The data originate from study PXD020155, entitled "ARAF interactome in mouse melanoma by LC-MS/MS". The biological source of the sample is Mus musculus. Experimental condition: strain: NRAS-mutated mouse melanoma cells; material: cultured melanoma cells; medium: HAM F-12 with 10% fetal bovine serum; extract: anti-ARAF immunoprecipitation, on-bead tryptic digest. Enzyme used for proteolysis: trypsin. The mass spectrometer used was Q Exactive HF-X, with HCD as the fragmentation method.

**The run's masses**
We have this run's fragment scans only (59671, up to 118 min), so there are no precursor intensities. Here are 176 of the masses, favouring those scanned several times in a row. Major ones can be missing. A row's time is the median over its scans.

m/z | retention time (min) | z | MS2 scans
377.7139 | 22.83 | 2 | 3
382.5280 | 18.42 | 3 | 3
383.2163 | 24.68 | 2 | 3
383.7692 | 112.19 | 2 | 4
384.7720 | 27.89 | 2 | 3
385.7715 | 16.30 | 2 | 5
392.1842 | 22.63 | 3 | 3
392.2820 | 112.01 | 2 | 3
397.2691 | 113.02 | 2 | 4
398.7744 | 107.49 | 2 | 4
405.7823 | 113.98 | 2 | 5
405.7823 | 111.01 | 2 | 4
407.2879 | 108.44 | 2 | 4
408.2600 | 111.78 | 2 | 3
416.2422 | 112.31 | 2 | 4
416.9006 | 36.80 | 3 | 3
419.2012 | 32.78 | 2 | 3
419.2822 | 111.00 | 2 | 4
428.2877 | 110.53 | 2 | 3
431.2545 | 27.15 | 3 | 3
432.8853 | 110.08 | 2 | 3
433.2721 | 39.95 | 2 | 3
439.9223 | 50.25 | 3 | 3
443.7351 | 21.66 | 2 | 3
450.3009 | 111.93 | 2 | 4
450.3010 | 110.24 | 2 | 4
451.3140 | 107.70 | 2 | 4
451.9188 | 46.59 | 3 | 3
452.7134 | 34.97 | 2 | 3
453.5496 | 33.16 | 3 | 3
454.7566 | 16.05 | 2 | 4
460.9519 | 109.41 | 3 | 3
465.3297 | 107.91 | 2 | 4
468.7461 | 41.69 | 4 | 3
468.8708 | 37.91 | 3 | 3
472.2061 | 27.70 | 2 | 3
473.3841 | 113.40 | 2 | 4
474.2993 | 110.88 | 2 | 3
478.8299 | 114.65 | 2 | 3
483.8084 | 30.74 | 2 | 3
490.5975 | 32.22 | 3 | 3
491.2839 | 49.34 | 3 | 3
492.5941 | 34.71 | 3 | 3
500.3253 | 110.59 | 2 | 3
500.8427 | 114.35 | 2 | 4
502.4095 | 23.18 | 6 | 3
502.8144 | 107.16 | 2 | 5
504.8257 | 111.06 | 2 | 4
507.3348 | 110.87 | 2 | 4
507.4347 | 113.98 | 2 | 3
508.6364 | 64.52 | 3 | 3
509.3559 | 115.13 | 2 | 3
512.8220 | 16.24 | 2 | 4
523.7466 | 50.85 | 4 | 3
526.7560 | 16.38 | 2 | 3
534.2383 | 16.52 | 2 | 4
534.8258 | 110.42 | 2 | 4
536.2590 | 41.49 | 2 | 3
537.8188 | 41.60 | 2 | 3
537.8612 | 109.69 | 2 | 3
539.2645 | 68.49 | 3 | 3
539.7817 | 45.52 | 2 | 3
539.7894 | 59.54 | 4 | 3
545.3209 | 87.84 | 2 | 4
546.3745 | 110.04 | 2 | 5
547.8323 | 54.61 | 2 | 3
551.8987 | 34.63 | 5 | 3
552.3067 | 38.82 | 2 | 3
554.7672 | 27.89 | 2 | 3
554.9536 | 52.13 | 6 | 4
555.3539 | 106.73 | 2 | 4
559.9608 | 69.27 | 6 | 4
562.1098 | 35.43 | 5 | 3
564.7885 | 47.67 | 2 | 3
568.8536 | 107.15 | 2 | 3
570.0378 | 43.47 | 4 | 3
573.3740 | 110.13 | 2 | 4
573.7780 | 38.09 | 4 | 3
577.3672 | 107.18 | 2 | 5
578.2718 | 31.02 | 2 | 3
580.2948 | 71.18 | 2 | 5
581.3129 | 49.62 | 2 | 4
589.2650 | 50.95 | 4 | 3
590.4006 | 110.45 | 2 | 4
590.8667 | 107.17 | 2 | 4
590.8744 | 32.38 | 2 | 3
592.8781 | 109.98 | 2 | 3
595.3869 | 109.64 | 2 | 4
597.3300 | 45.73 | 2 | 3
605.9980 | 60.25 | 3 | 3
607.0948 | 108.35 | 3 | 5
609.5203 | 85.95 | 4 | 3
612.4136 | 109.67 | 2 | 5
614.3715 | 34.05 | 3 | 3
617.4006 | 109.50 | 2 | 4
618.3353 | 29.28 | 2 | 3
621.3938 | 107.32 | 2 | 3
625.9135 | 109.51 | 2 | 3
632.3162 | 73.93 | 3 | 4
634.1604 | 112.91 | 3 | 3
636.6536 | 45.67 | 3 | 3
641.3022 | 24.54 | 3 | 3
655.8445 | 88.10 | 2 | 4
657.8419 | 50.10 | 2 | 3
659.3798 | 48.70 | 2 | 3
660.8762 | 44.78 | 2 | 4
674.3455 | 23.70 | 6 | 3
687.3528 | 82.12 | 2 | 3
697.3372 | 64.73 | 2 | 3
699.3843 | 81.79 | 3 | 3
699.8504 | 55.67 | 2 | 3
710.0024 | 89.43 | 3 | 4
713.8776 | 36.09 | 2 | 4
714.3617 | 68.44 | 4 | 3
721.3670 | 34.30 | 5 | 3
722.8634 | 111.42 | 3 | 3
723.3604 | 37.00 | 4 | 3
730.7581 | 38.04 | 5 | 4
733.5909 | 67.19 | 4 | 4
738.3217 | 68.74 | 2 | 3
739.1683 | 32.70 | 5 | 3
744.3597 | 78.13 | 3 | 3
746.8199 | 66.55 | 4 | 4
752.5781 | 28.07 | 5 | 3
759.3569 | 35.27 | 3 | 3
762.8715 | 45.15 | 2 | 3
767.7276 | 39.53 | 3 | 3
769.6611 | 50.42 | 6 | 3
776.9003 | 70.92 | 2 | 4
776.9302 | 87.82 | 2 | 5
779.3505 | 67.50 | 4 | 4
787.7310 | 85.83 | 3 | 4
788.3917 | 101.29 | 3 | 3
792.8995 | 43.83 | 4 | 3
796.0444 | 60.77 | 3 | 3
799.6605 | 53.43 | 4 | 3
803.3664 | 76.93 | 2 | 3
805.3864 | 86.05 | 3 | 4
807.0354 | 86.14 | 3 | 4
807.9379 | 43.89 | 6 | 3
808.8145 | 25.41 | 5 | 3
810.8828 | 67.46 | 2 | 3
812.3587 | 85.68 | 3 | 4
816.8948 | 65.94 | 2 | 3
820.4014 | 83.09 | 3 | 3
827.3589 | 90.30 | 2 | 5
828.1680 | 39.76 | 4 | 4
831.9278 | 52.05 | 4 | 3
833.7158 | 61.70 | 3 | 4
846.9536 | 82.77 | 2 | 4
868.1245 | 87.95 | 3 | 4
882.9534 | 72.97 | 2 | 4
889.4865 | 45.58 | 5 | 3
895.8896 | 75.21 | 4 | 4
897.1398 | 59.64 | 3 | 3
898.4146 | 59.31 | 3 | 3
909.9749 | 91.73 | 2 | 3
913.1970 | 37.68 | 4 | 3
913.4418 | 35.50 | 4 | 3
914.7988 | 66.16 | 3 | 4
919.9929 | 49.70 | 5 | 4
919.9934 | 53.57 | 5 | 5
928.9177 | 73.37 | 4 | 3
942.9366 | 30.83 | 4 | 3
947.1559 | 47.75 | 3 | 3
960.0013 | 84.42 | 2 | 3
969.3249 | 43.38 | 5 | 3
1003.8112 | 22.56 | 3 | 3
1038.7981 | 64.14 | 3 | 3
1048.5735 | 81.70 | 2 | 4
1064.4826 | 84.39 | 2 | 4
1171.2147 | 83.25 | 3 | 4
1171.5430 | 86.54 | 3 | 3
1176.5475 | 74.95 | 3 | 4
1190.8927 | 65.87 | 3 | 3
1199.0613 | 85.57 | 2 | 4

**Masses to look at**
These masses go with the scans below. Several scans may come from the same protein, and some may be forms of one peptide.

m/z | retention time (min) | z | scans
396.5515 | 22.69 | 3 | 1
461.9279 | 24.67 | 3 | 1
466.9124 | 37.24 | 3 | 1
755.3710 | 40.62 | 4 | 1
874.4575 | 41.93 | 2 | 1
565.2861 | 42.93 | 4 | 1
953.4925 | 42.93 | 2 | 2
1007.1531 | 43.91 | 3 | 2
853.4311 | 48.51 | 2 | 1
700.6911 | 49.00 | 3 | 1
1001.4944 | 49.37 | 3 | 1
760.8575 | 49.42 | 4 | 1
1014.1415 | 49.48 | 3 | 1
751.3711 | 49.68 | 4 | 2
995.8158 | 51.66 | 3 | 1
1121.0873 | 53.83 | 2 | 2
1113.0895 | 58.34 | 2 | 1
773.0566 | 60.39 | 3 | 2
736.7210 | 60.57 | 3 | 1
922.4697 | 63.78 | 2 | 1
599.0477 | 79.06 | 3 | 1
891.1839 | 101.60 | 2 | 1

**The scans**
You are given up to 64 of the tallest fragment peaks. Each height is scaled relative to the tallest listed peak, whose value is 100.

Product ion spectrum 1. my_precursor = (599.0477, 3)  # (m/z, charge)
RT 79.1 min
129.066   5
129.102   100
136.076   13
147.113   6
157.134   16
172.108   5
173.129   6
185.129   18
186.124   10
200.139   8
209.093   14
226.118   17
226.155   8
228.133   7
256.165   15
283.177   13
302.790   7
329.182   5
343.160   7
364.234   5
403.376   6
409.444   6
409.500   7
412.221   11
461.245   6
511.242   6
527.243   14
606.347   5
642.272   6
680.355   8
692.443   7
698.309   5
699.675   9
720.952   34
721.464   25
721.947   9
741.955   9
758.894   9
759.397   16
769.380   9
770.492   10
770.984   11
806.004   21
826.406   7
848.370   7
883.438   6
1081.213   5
Ranked matches:
1. ALAVGGLGSIIRVLTARK [0.90]
Explained peaks: 129.10 (y1-H2O), 147.11 (y1), 157.13 (a2), 185.13 (b2), 228.13 (internal-AVG), 256.17 (b3), 692.44 (y13(2+)), 720.95 (y14(2+)), 770.49 (y15(2+)), 806.00 (y16(2+))

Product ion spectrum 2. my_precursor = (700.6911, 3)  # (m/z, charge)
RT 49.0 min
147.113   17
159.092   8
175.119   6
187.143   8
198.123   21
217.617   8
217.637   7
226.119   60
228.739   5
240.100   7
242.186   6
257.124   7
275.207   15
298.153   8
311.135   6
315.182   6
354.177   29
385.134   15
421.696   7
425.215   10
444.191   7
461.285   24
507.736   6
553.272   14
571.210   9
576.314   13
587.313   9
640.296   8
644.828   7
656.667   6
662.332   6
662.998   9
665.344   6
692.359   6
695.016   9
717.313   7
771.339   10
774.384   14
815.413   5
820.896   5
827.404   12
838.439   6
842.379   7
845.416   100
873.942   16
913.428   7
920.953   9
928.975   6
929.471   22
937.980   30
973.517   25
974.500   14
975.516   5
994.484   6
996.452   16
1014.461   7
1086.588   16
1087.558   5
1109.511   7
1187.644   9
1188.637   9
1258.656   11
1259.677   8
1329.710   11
Ranked matches:
1. PQQAQSMAATIKPGDDWKK [0.99]
Explained peaks: 147.11 (y1), 159.09 (W immonium), 198.12 (a2), 226.12 (b2), 242.19 (internal-IK), 257.12 (internal-QQ), 275.21 (y2), 315.18 (internal-WK), 354.18 (b3), 385.13 (internal-PGDD), 425.22 (b4), 461.29 (y3), 553.27 (b5), 571.21 (internal-PGDDW), 576.31 (y4), 640.30 (b6), 695.02 (p-NH3(3+)), 771.34 (b7), 774.38 (y14(2+)), 827.40 (y7-H2O), 838.44 (y15(2+)), 842.38 (b8), 845.42 (y7), 873.94 (y16(2+)), 913.43 (b9), 928.98 (y17-H2O(2+)), 929.47 (y17-NH3(2+)), 937.98 (y17(2+)), 973.52 (y8), 996.45 (b10-H2O), 1014.46 (b10), 1086.59 (y9), 1187.64 (y10), 1258.66 (y11), 1329.71 (y12)

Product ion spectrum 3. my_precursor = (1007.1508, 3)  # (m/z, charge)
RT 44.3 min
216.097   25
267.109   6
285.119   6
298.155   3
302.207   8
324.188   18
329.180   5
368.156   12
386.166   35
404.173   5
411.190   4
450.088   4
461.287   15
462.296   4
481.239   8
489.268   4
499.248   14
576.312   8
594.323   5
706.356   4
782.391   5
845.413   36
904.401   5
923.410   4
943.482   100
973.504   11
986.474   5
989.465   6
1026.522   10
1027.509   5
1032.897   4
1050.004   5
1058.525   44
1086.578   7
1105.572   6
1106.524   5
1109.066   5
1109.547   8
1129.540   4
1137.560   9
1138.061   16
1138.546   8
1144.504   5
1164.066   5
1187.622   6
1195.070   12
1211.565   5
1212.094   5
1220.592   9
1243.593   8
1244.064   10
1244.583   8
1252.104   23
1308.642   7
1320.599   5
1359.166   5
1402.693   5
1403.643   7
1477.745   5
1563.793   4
Relative to scan 2, the neutral mass is about 919.38 Da heavier. The peaks in common include that scan's y3, y4, y7, y8, y9 and y10.
Ranked matches:
1. NTSTINN[Deamidated]GTPQQAQSM[Oxidation]AATIKPGDDWKK [0.95]
Explained peaks: 216.10 (b2), 285.12 (b3-H2O), 329.18 (internal-TIN), 386.17 (b4-H2O), 404.17 (b4), 461.29 (y3), 499.25 (b5-H2O), 576.31 (y4), 594.32 (y10(2+)), 782.39 (y14(2+)), 845.41 (y7), 904.40 (b9), 973.50 (y8), 1026.52 (y19-CH4SO(2+)), 1050.00 (y19-NH3(2+)), 1058.53 (y19(2+)), 1086.58 (y9), 1109.07 (y20(2+)), 1137.56 (y21(2+)), 1138.06 (y21(2+)+i), 1187.62 (y10), 1195.07 (y22(2+)), 1243.59 (y23-NH3(2+)), 1252.10 (y23(2+)), 1308.64 (y24(2+)), 1359.17 (y25(2+)), 1402.69 (y26(2+)), 1563.79 (y14)

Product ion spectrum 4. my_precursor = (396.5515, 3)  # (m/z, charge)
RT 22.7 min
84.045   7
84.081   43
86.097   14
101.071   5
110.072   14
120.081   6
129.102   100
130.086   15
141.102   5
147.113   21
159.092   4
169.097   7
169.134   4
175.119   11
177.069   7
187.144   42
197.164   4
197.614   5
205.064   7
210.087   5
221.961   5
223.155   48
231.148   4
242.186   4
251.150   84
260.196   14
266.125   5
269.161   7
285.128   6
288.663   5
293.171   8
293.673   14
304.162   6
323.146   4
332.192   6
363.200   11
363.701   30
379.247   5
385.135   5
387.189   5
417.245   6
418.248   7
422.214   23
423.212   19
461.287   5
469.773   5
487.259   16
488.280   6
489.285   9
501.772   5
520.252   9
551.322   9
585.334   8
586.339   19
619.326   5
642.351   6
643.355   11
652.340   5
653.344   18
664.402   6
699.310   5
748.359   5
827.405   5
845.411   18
Against scan 2, the neutral mass is about 912.42 Da lighter. Shared peaks include scan 2's y1, y3 and y7.
Ranked matches:
1. TIKPGDDWKK [0.99]
Explained peaks: 84.08 (K-NH3 immonium), 86.10 (L/I immonium), 129.10 (y1-H2O), 130.09 (y1-NH3), 147.11 (y1), 159.09 (W immonium), 187.14 (a2), 231.15 (y3(2+)), 288.66 (y4(2+)), 385.14 (internal-PGDD), 423.21 (y7(2+)), 461.29 (y3), 487.26 (y8(2+)), 699.31 (internal-PGDDWK), 748.36 (y6), 827.41 (y7-H2O), 845.41 (y7)

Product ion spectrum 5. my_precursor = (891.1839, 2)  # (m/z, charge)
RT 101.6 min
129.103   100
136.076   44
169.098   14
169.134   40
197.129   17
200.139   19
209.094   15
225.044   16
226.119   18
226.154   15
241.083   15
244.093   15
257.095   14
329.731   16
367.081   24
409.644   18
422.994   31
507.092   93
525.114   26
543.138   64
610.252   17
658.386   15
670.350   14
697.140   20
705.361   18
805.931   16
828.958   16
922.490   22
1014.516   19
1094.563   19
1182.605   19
Ranked matches: none found

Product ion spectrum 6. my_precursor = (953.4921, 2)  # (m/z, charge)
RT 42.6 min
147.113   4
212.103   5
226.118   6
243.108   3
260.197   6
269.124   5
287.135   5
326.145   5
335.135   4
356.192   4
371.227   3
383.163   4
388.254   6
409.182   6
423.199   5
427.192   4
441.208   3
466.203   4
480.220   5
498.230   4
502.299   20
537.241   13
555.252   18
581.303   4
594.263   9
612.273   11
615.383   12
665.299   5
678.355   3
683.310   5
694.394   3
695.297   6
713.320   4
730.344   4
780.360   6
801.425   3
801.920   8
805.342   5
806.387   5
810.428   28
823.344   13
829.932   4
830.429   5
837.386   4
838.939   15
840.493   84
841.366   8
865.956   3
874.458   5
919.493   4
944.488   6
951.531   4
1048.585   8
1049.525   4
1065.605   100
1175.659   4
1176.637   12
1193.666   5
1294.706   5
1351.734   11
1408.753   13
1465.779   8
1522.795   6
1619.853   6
Ranked matches:
1. ASAGPGGGGTQPQPQLNQLK [0.99]
Explained peaks: 147.11 (y1), 212.10 (b3-H2O), 226.12 (internal-QP), 243.11 (internal-NQ), 260.20 (y2), 269.12 (b4-H2O), 287.14 (b4), 326.15 (internal-PGGGG), 356.19 (internal-QLN), 371.23 (y3-NH3), 388.25 (y3), 423.20 (b6-H2O), 427.19 (internal-PGGGGT), 441.21 (b6), 480.22 (b7-H2O), 498.23 (b7), 502.30 (y4), 537.24 (b8-H2O), 555.25 (b8), 581.30 (internal-PQLNQ), 594.26 (b9-H2O), 612.27 (b9), 615.38 (y5), 678.36 (internal-PQPQLN), 713.32 (b10), 801.43 (y16-H2O(2+)), 801.92 (y16-NH3(2+)), 810.43 (y16(2+)), 829.93 (y17-H2O(2+)), 830.43 (y17-NH3(2+)), 838.94 (y17(2+)), 840.49 (y7), 874.46 (y18(2+)), 944.49 (p-H2O(2+)), 951.53 (y8-NH3), 1048.59 (y9-NH3), 1065.61 (y9), 1176.64 (y10-NH3), 1193.67 (y10), 1294.71 (y11), 1351.73 (y12), 1408.75 (y13), 1465.78 (y14), 1522.80 (y15), 1619.85 (y16)

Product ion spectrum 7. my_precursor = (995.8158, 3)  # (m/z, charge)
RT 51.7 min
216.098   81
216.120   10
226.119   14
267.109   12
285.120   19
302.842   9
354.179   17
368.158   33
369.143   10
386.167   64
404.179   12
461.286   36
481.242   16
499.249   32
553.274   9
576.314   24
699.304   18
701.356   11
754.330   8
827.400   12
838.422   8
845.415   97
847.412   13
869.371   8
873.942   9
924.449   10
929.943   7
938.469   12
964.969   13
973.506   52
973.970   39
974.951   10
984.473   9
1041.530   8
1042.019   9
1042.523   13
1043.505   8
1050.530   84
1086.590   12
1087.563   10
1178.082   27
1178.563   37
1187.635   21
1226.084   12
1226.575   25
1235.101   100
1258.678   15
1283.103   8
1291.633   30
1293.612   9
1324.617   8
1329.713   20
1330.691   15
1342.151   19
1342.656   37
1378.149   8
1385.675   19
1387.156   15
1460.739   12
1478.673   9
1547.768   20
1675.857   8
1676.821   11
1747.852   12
Compared with scan 2, this peptide measures about 885.37 Da heavier. Recurring here: that scan's y7, y8, y9, y10, y11, y12, y15(2+) and y16(2+).
Ranked matches:
1. NTSTINN[Ammonia-loss]GTPQQAQSMAATIKPGDDWKK [0.55]
2. NTSTIN[Ammonia-loss]NGTPQQAQSMAATIKPGDDWKK [0.10]
Explained peaks (top candidate): 216.10 (b2), 226.12 (internal-PQ), 285.12 (b3-H2O), 354.18 (internal-PQQ), 386.17 (b4-H2O), 404.18 (b4), 461.29 (y3), 499.25 (b5-H2O), 553.27 (internal-PQQAQ), 576.31 (y4), 699.30 (internal-PGDDWK), 827.40 (y7-H2O), 838.42 (y15(2+)), 845.42 (y7), 869.37 (b9-NH3), 873.94 (y16(2+)), 973.51 (y8), 1041.53 (y19-H2O(2+)), 1042.02 (y19-NH3(2+)), 1042.52 (y19-NH3(2+)+i), 1050.53 (y19(2+)), 1086.59 (y9), 1178.08 (y22(2+)), 1187.64 (y10), 1226.08 (y23-H2O(2+)), 1226.58 (y23-NH3(2+)), 1235.10 (y23(2+)), 1258.68 (y11), 1291.63 (y24(2+)), 1329.71 (y12), 1342.15 (y25(2+)), 1342.66 (y25(2+)+i), 1385.68 (y26(2+)), 1460.74 (y13), 1547.77 (y14), 1675.86 (y15)

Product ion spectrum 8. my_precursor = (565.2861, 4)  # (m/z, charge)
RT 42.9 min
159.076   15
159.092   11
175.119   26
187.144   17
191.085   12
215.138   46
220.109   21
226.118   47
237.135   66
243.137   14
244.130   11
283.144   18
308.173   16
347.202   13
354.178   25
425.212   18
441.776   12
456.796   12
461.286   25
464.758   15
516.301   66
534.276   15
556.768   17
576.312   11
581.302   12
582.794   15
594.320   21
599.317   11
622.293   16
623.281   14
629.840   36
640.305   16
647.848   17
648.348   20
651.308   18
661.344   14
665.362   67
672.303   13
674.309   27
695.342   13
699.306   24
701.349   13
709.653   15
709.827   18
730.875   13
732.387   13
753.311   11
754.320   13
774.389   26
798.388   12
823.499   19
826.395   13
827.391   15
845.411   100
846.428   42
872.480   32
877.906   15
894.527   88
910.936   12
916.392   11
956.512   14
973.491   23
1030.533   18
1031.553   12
Against scan 2, the neutral mass is about 158.06 Da heavier. Recurring here: that scan's y3, y4, y7 and y14(2+).
Ranked matches:
1. GTPQQAQSMAATIKPGDDWKK [0.98]
Explained peaks: 159.08 (b2), 159.09 (W immonium), 226.12 (internal-AAT-H2O), 244.13 (internal-AAT), 354.18 (internal-PQQ), 425.21 (internal-PQQA), 461.29 (y3), 576.31 (y4), 594.32 (y10(2+)), 629.84 (y11(2+)), 640.31 (internal-PQQAQS), 665.36 (y12(2+)), 674.31 (y5-NH3), 699.31 (internal-PGDDWK), 730.88 (y13(2+)), 774.39 (y14(2+)), 798.39 (b8), 827.39 (y7-H2O), 845.41 (y7), 973.49 (y8)

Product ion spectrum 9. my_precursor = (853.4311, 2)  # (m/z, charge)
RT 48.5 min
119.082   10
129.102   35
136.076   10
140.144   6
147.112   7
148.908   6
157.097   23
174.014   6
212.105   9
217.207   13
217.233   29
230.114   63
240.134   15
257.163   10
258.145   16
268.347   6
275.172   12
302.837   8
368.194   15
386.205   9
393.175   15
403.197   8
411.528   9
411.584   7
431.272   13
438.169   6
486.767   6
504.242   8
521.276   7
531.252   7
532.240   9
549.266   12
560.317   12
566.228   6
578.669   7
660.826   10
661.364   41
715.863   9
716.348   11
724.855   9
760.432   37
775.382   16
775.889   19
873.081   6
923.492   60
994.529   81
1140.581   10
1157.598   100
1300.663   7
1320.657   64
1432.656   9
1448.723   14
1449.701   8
Ranked matches:
1. GVTQYYAYVTERQK [0.99]
Explained peaks: 129.10 (a2), 136.08 (Y immonium), 147.11 (y1), 157.10 (b2), 212.11 (internal-TQ-H2O), 230.11 (internal-TQ), 240.13 (b3-H2O), 257.16 (y2-H2O), 258.15 (b3), 275.17 (y2), 368.19 (b4-H2O), 386.21 (b4), 393.18 (internal-TQY), 431.27 (y3), 531.25 (b5-H2O), 532.24 (b5-NH3), 549.27 (b5), 560.32 (y4), 660.83 (y10(2+)), 661.36 (y5), 715.86 (y11-H2O(2+)), 716.35 (b12(2+)), 724.86 (y11(2+)), 760.43 (y6), 775.38 (y12(2+)), 775.89 (y12(2+)+i), 923.49 (y7), 994.53 (y8), 1140.58 (y9-NH3), 1157.60 (y9), 1320.66 (y10), 1448.72 (y11)

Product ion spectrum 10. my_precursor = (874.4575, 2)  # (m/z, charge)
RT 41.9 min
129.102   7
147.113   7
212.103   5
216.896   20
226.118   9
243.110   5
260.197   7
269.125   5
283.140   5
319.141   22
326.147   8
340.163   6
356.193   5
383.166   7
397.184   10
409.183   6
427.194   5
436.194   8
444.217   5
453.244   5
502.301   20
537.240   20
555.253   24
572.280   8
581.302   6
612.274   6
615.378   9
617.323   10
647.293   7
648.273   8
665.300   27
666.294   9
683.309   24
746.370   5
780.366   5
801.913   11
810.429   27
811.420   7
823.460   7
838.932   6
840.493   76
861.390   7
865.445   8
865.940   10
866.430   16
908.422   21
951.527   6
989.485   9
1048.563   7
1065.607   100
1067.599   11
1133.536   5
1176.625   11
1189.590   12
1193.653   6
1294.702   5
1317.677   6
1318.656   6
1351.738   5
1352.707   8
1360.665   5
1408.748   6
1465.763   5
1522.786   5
Relative to scan 6, this peptide measures about 158.07 Da lighter. Shared peaks include that scan's y10, y11, y12, y13, y14, y15, y16(2+) and y17(2+). Moved by the same mass: that scan's b6 to 283.14 (b4 here), b7 to 340.16 (b5 here), b8 to 397.18 (b6 here), b10 to 555.25 (b8 here).
Ranked matches:
1. AGPGGGGTQPQPQLNQLK [0.99]
Explained peaks: 129.10 (y1-H2O), 147.11 (y1), 212.10 (internal-GPG), 226.12 (b3), 243.11 (internal-NQ), 260.20 (y2), 269.13 (internal-GPGG), 283.14 (b4), 326.15 (internal-PGGGG), 340.16 (b5), 356.19 (internal-QLN), 397.18 (b6), 427.19 (internal-PGGGGT), 436.19 (b7-H2O), 453.24 (internal-PQLN), 502.30 (y4), 537.24 (b8-H2O), 555.25 (b8), 581.30 (internal-PQLNQ), 615.38 (y5), 665.30 (b9-H2O), 666.29 (b9-NH3), 683.31 (b9), 780.37 (b10), 801.91 (y16-NH3(2+)), 810.43 (y16(2+)), 823.46 (y7-NH3), 838.93 (y17(2+)), 840.49 (y7), 865.45 (p-H2O(2+)), 865.94 (p-NH3(2+)), 908.42 (b11), 951.53 (y8-NH3), 1048.56 (y9-NH3), 1065.61 (y9), 1133.54 (b13), 1176.63 (y10-NH3), 1193.65 (y10), 1294.70 (y11), 1351.74 (y12), 1360.67 (b15), 1408.75 (y13), 1465.76 (y14), 1522.79 (y15)

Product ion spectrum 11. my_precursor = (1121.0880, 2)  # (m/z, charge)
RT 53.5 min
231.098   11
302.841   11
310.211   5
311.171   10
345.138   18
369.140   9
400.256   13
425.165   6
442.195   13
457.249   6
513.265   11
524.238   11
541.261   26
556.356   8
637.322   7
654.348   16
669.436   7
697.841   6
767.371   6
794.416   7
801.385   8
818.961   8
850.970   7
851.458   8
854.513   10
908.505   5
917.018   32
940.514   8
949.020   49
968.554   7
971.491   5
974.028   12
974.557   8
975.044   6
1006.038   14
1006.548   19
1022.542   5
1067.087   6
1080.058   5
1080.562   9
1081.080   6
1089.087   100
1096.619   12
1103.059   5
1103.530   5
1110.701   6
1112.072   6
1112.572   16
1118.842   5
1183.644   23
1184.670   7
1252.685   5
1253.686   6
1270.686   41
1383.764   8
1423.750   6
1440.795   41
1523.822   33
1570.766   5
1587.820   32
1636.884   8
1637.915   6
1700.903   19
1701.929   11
Ranked matches:
1. TENPVIM[Oxidation]GLSSQNGQLRGPVK [0.99]
Explained peaks: 231.10 (b2), 310.21 (internal-PVI), 311.17 (internal-NPV), 345.14 (b3), 400.26 (y4), 425.17 (b4-NH3), 442.20 (b4), 457.25 (internal-PVIM[Oxidation]), 513.27 (a5), 524.24 (b5-NH3), 541.26 (b5), 556.36 (y5), 637.32 (b6-NH3), 654.35 (b6), 669.44 (y6), 794.42 (y15(2+)), 801.39 (b7), 818.96 (y16-CH4SO(2+)), 850.97 (y16(2+)), 854.51 (y8), 917.02 (y18-CH4SO(2+)), 940.51 (y18-NH3(2+)), 949.02 (y18(2+)), 968.55 (y9), 971.49 (b9), 1006.04 (y19(2+)), 1006.55 (y19(2+)+i), 1089.09 (p-CH4SO(2+)), 1096.62 (y10), 1112.07 (p-H2O(2+)), 1112.57 (p-NH3(2+)), 1183.64 (y11), 1252.69 (y12-H2O), 1253.69 (y12-H2O+i), 1270.69 (y12), 1383.76 (y13), 1423.75 (y14-NH3), 1440.80 (y14), 1523.82 (y15-CH4SO), 1587.82 (y15), 1700.90 (y16)

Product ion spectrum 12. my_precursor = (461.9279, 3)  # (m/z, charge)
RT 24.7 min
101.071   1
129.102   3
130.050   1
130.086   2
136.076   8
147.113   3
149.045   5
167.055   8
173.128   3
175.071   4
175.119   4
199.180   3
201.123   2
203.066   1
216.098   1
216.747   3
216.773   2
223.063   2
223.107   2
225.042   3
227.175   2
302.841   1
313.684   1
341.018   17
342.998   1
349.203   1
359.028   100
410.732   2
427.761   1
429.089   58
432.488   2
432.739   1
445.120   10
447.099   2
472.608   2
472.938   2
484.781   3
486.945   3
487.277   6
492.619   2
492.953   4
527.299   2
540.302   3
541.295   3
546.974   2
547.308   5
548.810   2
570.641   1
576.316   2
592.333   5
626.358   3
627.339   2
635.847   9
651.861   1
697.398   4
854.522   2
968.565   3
Ranked matches:
1. LSSQNGQLRGPVK [0.90]
Explained peaks: 101.07 (Q immonium), 129.10 (y1-H2O), 130.09 (y1-NH3), 147.11 (y1), 173.13 (a2), 201.12 (b2), 427.76 (y8(2+)), 484.78 (y9(2+)), 540.30 (y10-NH3(2+)), 548.81 (y10(2+)), 592.33 (y11(2+)), 627.34 (y12-NH3(2+)), 635.85 (y12(2+)), 854.52 (y8), 968.57 (y9)

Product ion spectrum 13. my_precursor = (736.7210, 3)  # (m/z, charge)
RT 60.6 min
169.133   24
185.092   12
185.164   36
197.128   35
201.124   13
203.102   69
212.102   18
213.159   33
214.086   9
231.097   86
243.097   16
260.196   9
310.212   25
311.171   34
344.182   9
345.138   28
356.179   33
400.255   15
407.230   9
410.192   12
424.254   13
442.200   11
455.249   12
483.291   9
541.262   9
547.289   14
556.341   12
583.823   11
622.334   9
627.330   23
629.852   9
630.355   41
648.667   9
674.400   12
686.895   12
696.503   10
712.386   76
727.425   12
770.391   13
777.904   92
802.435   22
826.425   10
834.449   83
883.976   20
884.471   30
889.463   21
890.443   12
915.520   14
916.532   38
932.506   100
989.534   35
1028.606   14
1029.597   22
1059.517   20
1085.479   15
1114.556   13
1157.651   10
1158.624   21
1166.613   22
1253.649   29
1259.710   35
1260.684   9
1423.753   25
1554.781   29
Ranked matches:
1. TENPVIMGLSSQN[Ammonia-loss]GQLRGPVK [0.20]
2. TENPVIMGLSSQ[Ammonia-loss]NGQLRGPVK [0.10]
3. TENPVIMGLSSQNGQ[Ammonia-loss]LRGPVK [0.10]
Explained peaks (top candidate): 169.13 (internal-PV-CO), 185.16 (internal-VI-CO), 197.13 (internal-PV), 201.12 (internal-LS), 203.10 (a2), 212.10 (internal-NP), 213.16 (internal-VI), 231.10 (b2), 310.21 (internal-PVI), 311.17 (internal-NPV), 345.14 (b3), 400.26 (y4), 424.25 (internal-NPVI), 442.20 (b4), 541.26 (b5), 583.82 (y11(2+)), 627.33 (y12(2+)), 712.39 (y14(2+)), 777.90 (y15(2+)), 834.45 (y16(2+)), 883.98 (y17(2+)), 884.47 (y17(2+)+i), 932.51 (y18(2+)), 989.53 (y19(2+)), 1166.61 (y11), 1253.65 (y12), 1423.75 (y14), 1554.78 (y15)

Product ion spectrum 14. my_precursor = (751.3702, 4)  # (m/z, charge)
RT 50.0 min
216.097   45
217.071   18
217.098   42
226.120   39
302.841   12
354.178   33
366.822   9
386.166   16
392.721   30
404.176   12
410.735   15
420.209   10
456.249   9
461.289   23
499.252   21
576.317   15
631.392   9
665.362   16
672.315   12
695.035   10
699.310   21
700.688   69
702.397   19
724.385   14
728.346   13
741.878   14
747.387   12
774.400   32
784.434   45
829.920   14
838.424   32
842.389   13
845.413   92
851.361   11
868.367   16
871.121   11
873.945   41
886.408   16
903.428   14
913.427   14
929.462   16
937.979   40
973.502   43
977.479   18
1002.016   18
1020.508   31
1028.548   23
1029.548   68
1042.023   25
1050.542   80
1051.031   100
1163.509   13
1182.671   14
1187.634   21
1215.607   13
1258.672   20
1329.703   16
Against scan 8, the neutral mass is about 744.34 Da heavier. Recurring here: scan 8's y3, y4, y7, y8, y12(2+) and y14(2+). Shifted by that mass, divided by the ion's charge: that scan's b2 to 903.43 (b9 here), y11(2+) to 1002.02 (y18(2+) here).
Ranked matches:
1. NTSTINNGTPQQAQSMAATIKPGDDWKK [0.99]
Explained peaks: 216.10 (b2), 226.12 (internal-PQ), 354.18 (internal-PQQ), 386.17 (b4-H2O), 404.18 (b4), 461.29 (y3), 499.25 (b5-H2O), 576.32 (y4), 665.36 (y12(2+)), 699.31 (internal-PGDDWK), 700.69 (y19(3+)), 774.40 (y14(2+)), 829.92 (y15-NH3(2+)), 838.42 (y15(2+)), 845.41 (y7), 873.95 (y16(2+)), 903.43 (b9), 929.46 (y17-NH3(2+)), 937.98 (y17(2+)), 973.50 (y8), 1002.02 (y18(2+)), 1042.02 (y19-NH3(2+)), 1050.54 (y19(2+)), 1187.63 (y10), 1258.67 (y11), 1329.70 (y12)

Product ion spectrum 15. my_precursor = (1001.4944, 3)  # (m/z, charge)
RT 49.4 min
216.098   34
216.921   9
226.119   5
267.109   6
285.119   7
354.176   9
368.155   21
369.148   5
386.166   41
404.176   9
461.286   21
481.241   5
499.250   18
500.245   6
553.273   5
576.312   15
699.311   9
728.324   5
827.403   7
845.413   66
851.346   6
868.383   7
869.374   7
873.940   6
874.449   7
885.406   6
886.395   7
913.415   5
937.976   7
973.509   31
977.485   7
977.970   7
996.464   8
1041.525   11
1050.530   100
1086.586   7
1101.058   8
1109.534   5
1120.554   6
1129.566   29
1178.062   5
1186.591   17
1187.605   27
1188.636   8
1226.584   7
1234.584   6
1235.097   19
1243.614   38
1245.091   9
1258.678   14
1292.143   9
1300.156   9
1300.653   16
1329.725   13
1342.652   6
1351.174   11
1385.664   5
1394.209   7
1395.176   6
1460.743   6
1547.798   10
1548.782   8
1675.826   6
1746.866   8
The same neutral mass as scan 14, in a different charge state. The peaks in common include scan 14's y4, y7, y8, y11, y12, y16(2+), y17(2+) and y19(2+).
Ranked matches:
1. NTSTINNGTPQQAQSMAATIKPGDDWKK [0.99]
Explained peaks: 216.10 (b2), 226.12 (internal-PQ), 285.12 (b3-H2O), 354.18 (internal-PQQ), 386.17 (b4-H2O), 404.18 (b4), 461.29 (y3), 499.25 (b5-H2O), 553.27 (internal-PQQAQ), 576.31 (y4), 699.31 (internal-PGDDWK), 728.32 (b7-NH3), 827.40 (y7-H2O), 845.41 (y7), 873.94 (y16(2+)), 874.45 (y16(2+)+i), 885.41 (b9-H2O), 886.40 (b9-NH3), 937.98 (y17(2+)), 973.51 (y8), 1041.53 (y19-H2O(2+)), 1050.53 (y19(2+)), 1086.59 (y9), 1101.06 (y20(2+)), 1120.55 (y21-H2O(2+)), 1129.57 (y21(2+)), 1178.06 (y22-NH3(2+)), 1186.59 (y22(2+)), 1234.58 (y23-H2O(2+)), 1235.10 (y23-NH3(2+)), 1243.61 (y23(2+)), 1258.68 (y11), 1300.16 (y24(2+)), 1300.65 (y24(2+)+i), 1329.73 (y12), 1385.66 (y26-NH3(2+)), 1394.21 (y26(2+)), 1460.74 (y13), 1547.80 (y14), 1675.83 (y15), 1746.87 (y16)

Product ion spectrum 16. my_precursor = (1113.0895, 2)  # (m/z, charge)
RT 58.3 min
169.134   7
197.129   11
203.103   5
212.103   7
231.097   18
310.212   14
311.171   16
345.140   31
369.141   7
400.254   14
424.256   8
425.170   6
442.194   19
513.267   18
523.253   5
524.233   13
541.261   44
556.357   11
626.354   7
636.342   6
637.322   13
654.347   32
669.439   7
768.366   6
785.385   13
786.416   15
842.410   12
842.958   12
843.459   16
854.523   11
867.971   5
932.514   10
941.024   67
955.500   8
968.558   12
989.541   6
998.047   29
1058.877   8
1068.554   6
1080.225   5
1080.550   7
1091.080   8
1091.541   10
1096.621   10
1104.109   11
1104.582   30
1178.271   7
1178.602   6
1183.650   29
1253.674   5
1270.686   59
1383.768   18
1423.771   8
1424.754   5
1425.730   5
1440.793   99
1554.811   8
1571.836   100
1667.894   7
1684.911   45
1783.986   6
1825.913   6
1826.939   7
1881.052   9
Relative to scan 11, this peptide measures about 16.00 Da lighter. Shared peaks include that scan's y6, y8, y9, y10, y11, y12, y13 and y14. Moved by the same mass, divided by the ion's charge: scan 11's b7 to 785.39, b9 to 955.50, y15 to 1571.84, y15(2+) to 786.42, y16 to 1684.91.
Ranked matches:
1. TENPVIMGLSSQNGQLRGPVK [0.99]
Explained peaks: 169.13 (internal-PV-CO), 197.13 (internal-PV), 203.10 (a2), 212.10 (internal-NP), 231.10 (b2), 310.21 (internal-PVI), 311.17 (internal-NPV), 345.14 (b3), 400.25 (y4), 424.26 (internal-NPVI), 425.17 (b4-NH3), 442.19 (b4), 513.27 (a5), 523.25 (b5-H2O), 524.23 (b5-NH3), 541.26 (b5), 556.36 (y5), 626.35 (a6), 636.34 (b6-H2O), 637.32 (b6-NH3), 654.35 (b6), 669.44 (y6), 768.37 (b7-NH3), 785.39 (b7), 786.42 (y15(2+)), 842.41 (b8), 842.96 (y16(2+)), 843.46 (y16(2+)+i), 854.52 (y8), 932.51 (y18-NH3(2+)), 941.02 (y18(2+)), 955.50 (b9), 968.56 (y9), 989.54 (y19-NH3(2+)), 998.05 (y19(2+)), 1096.62 (y10), 1104.58 (p-NH3(2+)), 1183.65 (y11), 1253.67 (y12-NH3), 1270.69 (y12), 1383.77 (y13), 1423.77 (y14-NH3), 1440.79 (y14), 1554.81 (y15-NH3), 1571.84 (y15), 1667.89 (y16-NH3), 1684.91 (y16), 1783.99 (y17), 1825.91 (b17), 1881.05 (y18)

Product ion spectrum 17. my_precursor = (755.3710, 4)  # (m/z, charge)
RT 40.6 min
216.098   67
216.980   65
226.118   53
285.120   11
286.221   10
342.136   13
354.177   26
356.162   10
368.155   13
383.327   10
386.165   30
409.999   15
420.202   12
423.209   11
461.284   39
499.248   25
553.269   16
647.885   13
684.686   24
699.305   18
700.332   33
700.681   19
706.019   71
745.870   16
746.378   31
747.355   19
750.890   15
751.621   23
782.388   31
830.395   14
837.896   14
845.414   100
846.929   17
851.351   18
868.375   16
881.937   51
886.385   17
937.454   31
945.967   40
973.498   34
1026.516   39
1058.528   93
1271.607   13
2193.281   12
Against scan 3, this peptide measures about 0.98 Da lighter. The peaks in common include scan 3's b2, y3, y7, y8, y14(2+) and y19(2+).
Ranked matches:
1. NTSTINNGTPQQAQSM[Oxidation]AATIKPGDDWKK [0.90]
Explained peaks: 216.10 (b2), 226.12 (internal-PQ), 285.12 (b3-H2O), 354.18 (internal-PQQ), 386.17 (b4-H2O), 423.21 (y7(2+)), 461.28 (y3), 499.25 (b5-H2O), 553.27 (internal-PQQAQ), 699.31 (internal-PGDDWK), 706.02 (y19(3+)), 782.39 (y14(2+)), 837.90 (y15-NH3(2+)), 845.41 (y7), 881.94 (y16(2+)), 886.39 (b9-NH3), 937.45 (y17-NH3(2+)), 945.97 (y17(2+)), 973.50 (y8), 1026.52 (y19-CH4SO(2+)), 1058.53 (y19(2+))

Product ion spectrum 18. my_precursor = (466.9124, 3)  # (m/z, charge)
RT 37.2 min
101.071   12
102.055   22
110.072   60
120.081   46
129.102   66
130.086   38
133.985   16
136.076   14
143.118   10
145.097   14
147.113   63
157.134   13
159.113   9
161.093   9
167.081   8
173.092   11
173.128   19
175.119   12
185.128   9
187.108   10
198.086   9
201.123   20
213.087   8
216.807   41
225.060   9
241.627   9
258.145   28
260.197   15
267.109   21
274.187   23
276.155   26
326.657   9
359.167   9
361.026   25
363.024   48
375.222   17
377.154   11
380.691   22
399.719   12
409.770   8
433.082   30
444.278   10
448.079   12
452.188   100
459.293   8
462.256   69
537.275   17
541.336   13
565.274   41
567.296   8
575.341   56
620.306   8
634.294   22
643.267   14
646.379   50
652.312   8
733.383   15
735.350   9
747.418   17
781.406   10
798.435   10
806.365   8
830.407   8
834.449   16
Ranked matches:
1. HEQGLSTALSVEK [0.99]
Explained peaks: 101.07 (Q immonium), 102.06 (E immonium), 110.07 (H immonium), 129.10 (y1-H2O), 130.09 (y1-NH3), 145.10 (internal-TA-CO), 147.11 (y1), 157.13 (internal-AL-CO), 159.11 (internal-SV-CO), 173.09 (internal-TA), 173.13 (internal-LS-CO), 185.13 (internal-AL), 187.11 (internal-SV), 198.09 (b3(2+)), 201.12 (internal-LS), 258.15 (y2-H2O), 267.11 (b2), 276.16 (y2), 326.66 (b6(2+)), 375.22 (y3), 377.15 (b3-H2O), 452.19 (b4), 462.26 (y4), 537.28 (a5), 565.27 (b5), 575.34 (y5), 634.29 (b6-H2O), 646.38 (y6), 652.31 (b6), 735.35 (b7-H2O), 747.42 (y7), 806.37 (b8-H2O), 834.45 (y8)

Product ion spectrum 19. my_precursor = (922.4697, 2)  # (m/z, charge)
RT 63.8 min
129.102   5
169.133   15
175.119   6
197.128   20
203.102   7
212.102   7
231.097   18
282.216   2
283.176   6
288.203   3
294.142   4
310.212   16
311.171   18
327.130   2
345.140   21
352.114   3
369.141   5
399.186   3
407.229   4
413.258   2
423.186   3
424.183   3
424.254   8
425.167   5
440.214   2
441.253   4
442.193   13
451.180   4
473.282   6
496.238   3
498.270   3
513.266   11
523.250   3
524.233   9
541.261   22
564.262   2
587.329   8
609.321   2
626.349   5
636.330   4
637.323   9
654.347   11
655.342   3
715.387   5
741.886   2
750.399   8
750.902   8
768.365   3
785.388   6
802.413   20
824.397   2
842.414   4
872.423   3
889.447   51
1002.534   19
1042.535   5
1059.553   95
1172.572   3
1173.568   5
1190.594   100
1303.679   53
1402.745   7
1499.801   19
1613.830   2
Compared with scan 16, this peptide measures about 381.24 Da lighter. The peaks in common include that scan's b2, b3, b4, b5, b6, b7 and b8. Shifted by that mass: scan 16's y5 to 175.12 (y1 here), y6 to 288.20 (y2 here), y8 to 473.28 (y4 here), y9 to 587.33 (y5 here), y10 to 715.39 (y6 here).
Ranked matches:
1. TENPVIMGLSSQNGQLR [0.99]
Explained peaks: 169.13 (internal-PV-CO), 175.12 (y1), 197.13 (internal-PV), 203.10 (a2), 212.10 (internal-NP), 231.10 (b2), 288.20 (y2), 310.21 (internal-PVI), 311.17 (internal-NPV), 327.13 (b3-H2O), 345.14 (b3), 424.18 (b4-H2O), 424.25 (internal-NPVI), 425.17 (b4-NH3), 440.21 (internal-ENPV), 441.25 (internal-PVIM), 442.19 (b4), 473.28 (y4), 513.27 (a5), 523.25 (b5-H2O), 524.23 (b5-NH3), 541.26 (b5), 587.33 (y5), 626.35 (a6), 636.33 (b6-H2O), 637.32 (b6-NH3), 654.35 (b6), 715.39 (y6), 741.89 (y14-NH3(2+)), 750.40 (y14(2+)), 750.90 (y14(2+)+i), 768.37 (b7-NH3), 785.39 (b7), 802.41 (y7), 824.40 (b8-H2O), 842.41 (b8), 872.42 (y8-NH3), 889.45 (y8), 1002.53 (y9), 1059.55 (y10), 1172.57 (y11-H2O), 1173.57 (y11-NH3), 1190.59 (y11), 1303.68 (y12), 1402.75 (y13), 1499.80 (y14), 1613.83 (y15)

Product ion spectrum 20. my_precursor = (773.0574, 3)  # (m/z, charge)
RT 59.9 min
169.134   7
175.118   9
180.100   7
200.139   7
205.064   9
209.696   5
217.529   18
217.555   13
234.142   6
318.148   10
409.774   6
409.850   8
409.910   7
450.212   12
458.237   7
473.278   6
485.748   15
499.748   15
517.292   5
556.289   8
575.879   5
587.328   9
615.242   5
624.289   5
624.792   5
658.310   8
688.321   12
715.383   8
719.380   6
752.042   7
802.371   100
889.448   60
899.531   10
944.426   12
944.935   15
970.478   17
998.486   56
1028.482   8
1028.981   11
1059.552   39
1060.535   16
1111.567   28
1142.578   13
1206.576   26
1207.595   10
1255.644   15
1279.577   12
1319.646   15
Compared with scan 19, this peptide measures about 473.23 Da heavier. The peaks in common include scan 19's y1, y4, y5, y6, y8 and y10.
Ranked matches:
1. [Acetyl]-STARTENPVIM[Oxidation]GLSSQNGQLR [0.99]
Explained peaks: 175.12 (y1), 205.06 (internal-M[Oxidation]G), 318.15 (internal-IM[Oxidation]G), 450.21 (b8(2+)), 458.24 (b4), 473.28 (y4), 499.75 (b9(2+)), 556.29 (b10(2+)), 587.33 (y5), 658.31 (b12(2+)), 688.32 (b6), 715.38 (y6), 802.37 (b7), 889.45 (y8), 998.49 (b9), 1059.55 (y10), 1111.57 (b10), 1206.58 (y11)

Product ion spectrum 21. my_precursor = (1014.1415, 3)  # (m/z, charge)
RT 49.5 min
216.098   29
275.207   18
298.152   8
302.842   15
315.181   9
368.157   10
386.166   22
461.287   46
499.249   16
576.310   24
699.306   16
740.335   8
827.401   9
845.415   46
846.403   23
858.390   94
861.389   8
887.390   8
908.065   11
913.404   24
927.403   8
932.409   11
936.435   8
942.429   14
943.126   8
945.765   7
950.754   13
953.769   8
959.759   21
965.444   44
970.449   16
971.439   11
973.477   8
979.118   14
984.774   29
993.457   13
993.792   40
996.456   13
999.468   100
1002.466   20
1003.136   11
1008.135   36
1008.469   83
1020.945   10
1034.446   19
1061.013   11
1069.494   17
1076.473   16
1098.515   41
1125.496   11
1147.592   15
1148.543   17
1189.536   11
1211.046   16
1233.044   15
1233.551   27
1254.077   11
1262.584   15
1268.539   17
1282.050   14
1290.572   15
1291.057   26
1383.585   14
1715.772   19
Ranked matches: no peptide assigned

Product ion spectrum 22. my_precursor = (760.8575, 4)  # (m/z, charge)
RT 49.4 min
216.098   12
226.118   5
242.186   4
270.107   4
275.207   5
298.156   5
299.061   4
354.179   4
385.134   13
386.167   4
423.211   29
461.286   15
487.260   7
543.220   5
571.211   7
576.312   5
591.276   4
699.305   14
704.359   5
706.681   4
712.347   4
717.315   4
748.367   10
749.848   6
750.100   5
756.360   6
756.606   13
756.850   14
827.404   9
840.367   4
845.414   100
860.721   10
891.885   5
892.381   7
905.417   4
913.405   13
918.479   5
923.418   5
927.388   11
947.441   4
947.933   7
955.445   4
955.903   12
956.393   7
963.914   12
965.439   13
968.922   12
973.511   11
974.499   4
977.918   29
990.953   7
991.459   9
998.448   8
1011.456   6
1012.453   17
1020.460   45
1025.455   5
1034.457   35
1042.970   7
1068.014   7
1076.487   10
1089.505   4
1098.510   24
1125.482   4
Ranked matches: unassigned

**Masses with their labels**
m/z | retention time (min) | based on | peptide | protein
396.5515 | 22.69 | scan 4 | TIKPGDDWKK | Ddx6
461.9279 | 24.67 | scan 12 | LSSQNGQLRGPVK | Ddx6
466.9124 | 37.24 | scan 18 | HEQGLSTALSVEK | Rbm17
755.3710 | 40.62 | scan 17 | NTSTINNGTPQQAQSM[Oxidation]AATIKPGDDWKK | Ddx6
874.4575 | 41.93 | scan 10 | AGPGGGGTQPQPQLNQLK | Ddx6
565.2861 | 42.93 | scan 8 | GTPQQAQSMAATIKPGDDWKK | Ddx6
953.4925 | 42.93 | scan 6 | ASAGPGGGGTQPQPQLNQLK | Ddx6
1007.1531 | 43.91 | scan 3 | NTSTINN[Deamidated]GTPQQAQSM[Oxidation]AATIKPGDDWKK | Ddx6
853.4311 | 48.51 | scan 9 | GVTQYYAYVTERQK | Ddx6
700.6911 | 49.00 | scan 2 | PQQAQSMAATIKPGDDWKK | Ddx6
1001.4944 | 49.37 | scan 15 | NTSTINNGTPQQAQSMAATIKPGDDWKK | Ddx6
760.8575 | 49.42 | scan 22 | unassigned | -
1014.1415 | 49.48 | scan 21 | unassigned | -
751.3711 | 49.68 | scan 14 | NTSTINNGTPQQAQSMAATIKPGDDWKK | Ddx6
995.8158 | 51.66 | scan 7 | NTSTINN[Ammonia-loss]GTPQQAQSMAATIKPGDDWKK (uncertain) | Ddx6, if the peptide is right
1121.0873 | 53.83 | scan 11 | TENPVIM[Oxidation]GLSSQNGQLRGPVK | Ddx6
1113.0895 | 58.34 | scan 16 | TENPVIMGLSSQNGQLRGPVK | Ddx6
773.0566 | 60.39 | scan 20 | [Acetyl]-STARTENPVIM[Oxidation]GLSSQNGQLR | Ddx6
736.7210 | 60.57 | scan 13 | TENPVIMGLSSQN[Ammonia-loss]GQLRGPVK (only a guess) | Ddx6, if the peptide is right
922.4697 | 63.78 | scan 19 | TENPVIMGLSSQNGQLR | Ddx6
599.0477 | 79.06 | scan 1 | ALAVGGLGSIIRVLTARK | Arpc5l
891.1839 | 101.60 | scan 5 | unassigned | -

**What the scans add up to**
- Scans 2, 3, 4, 6, 8, 9, 10, 11, 12, 14, 15, 16, 17, 19 and 20: 11 peptides of Probable ATP-dependent RNA helicase DDX6 (Ddx6, P54823). These scans cover residues 2-74 and 308-321 of its 483 residues. Scans 7 and 13 may belong here too.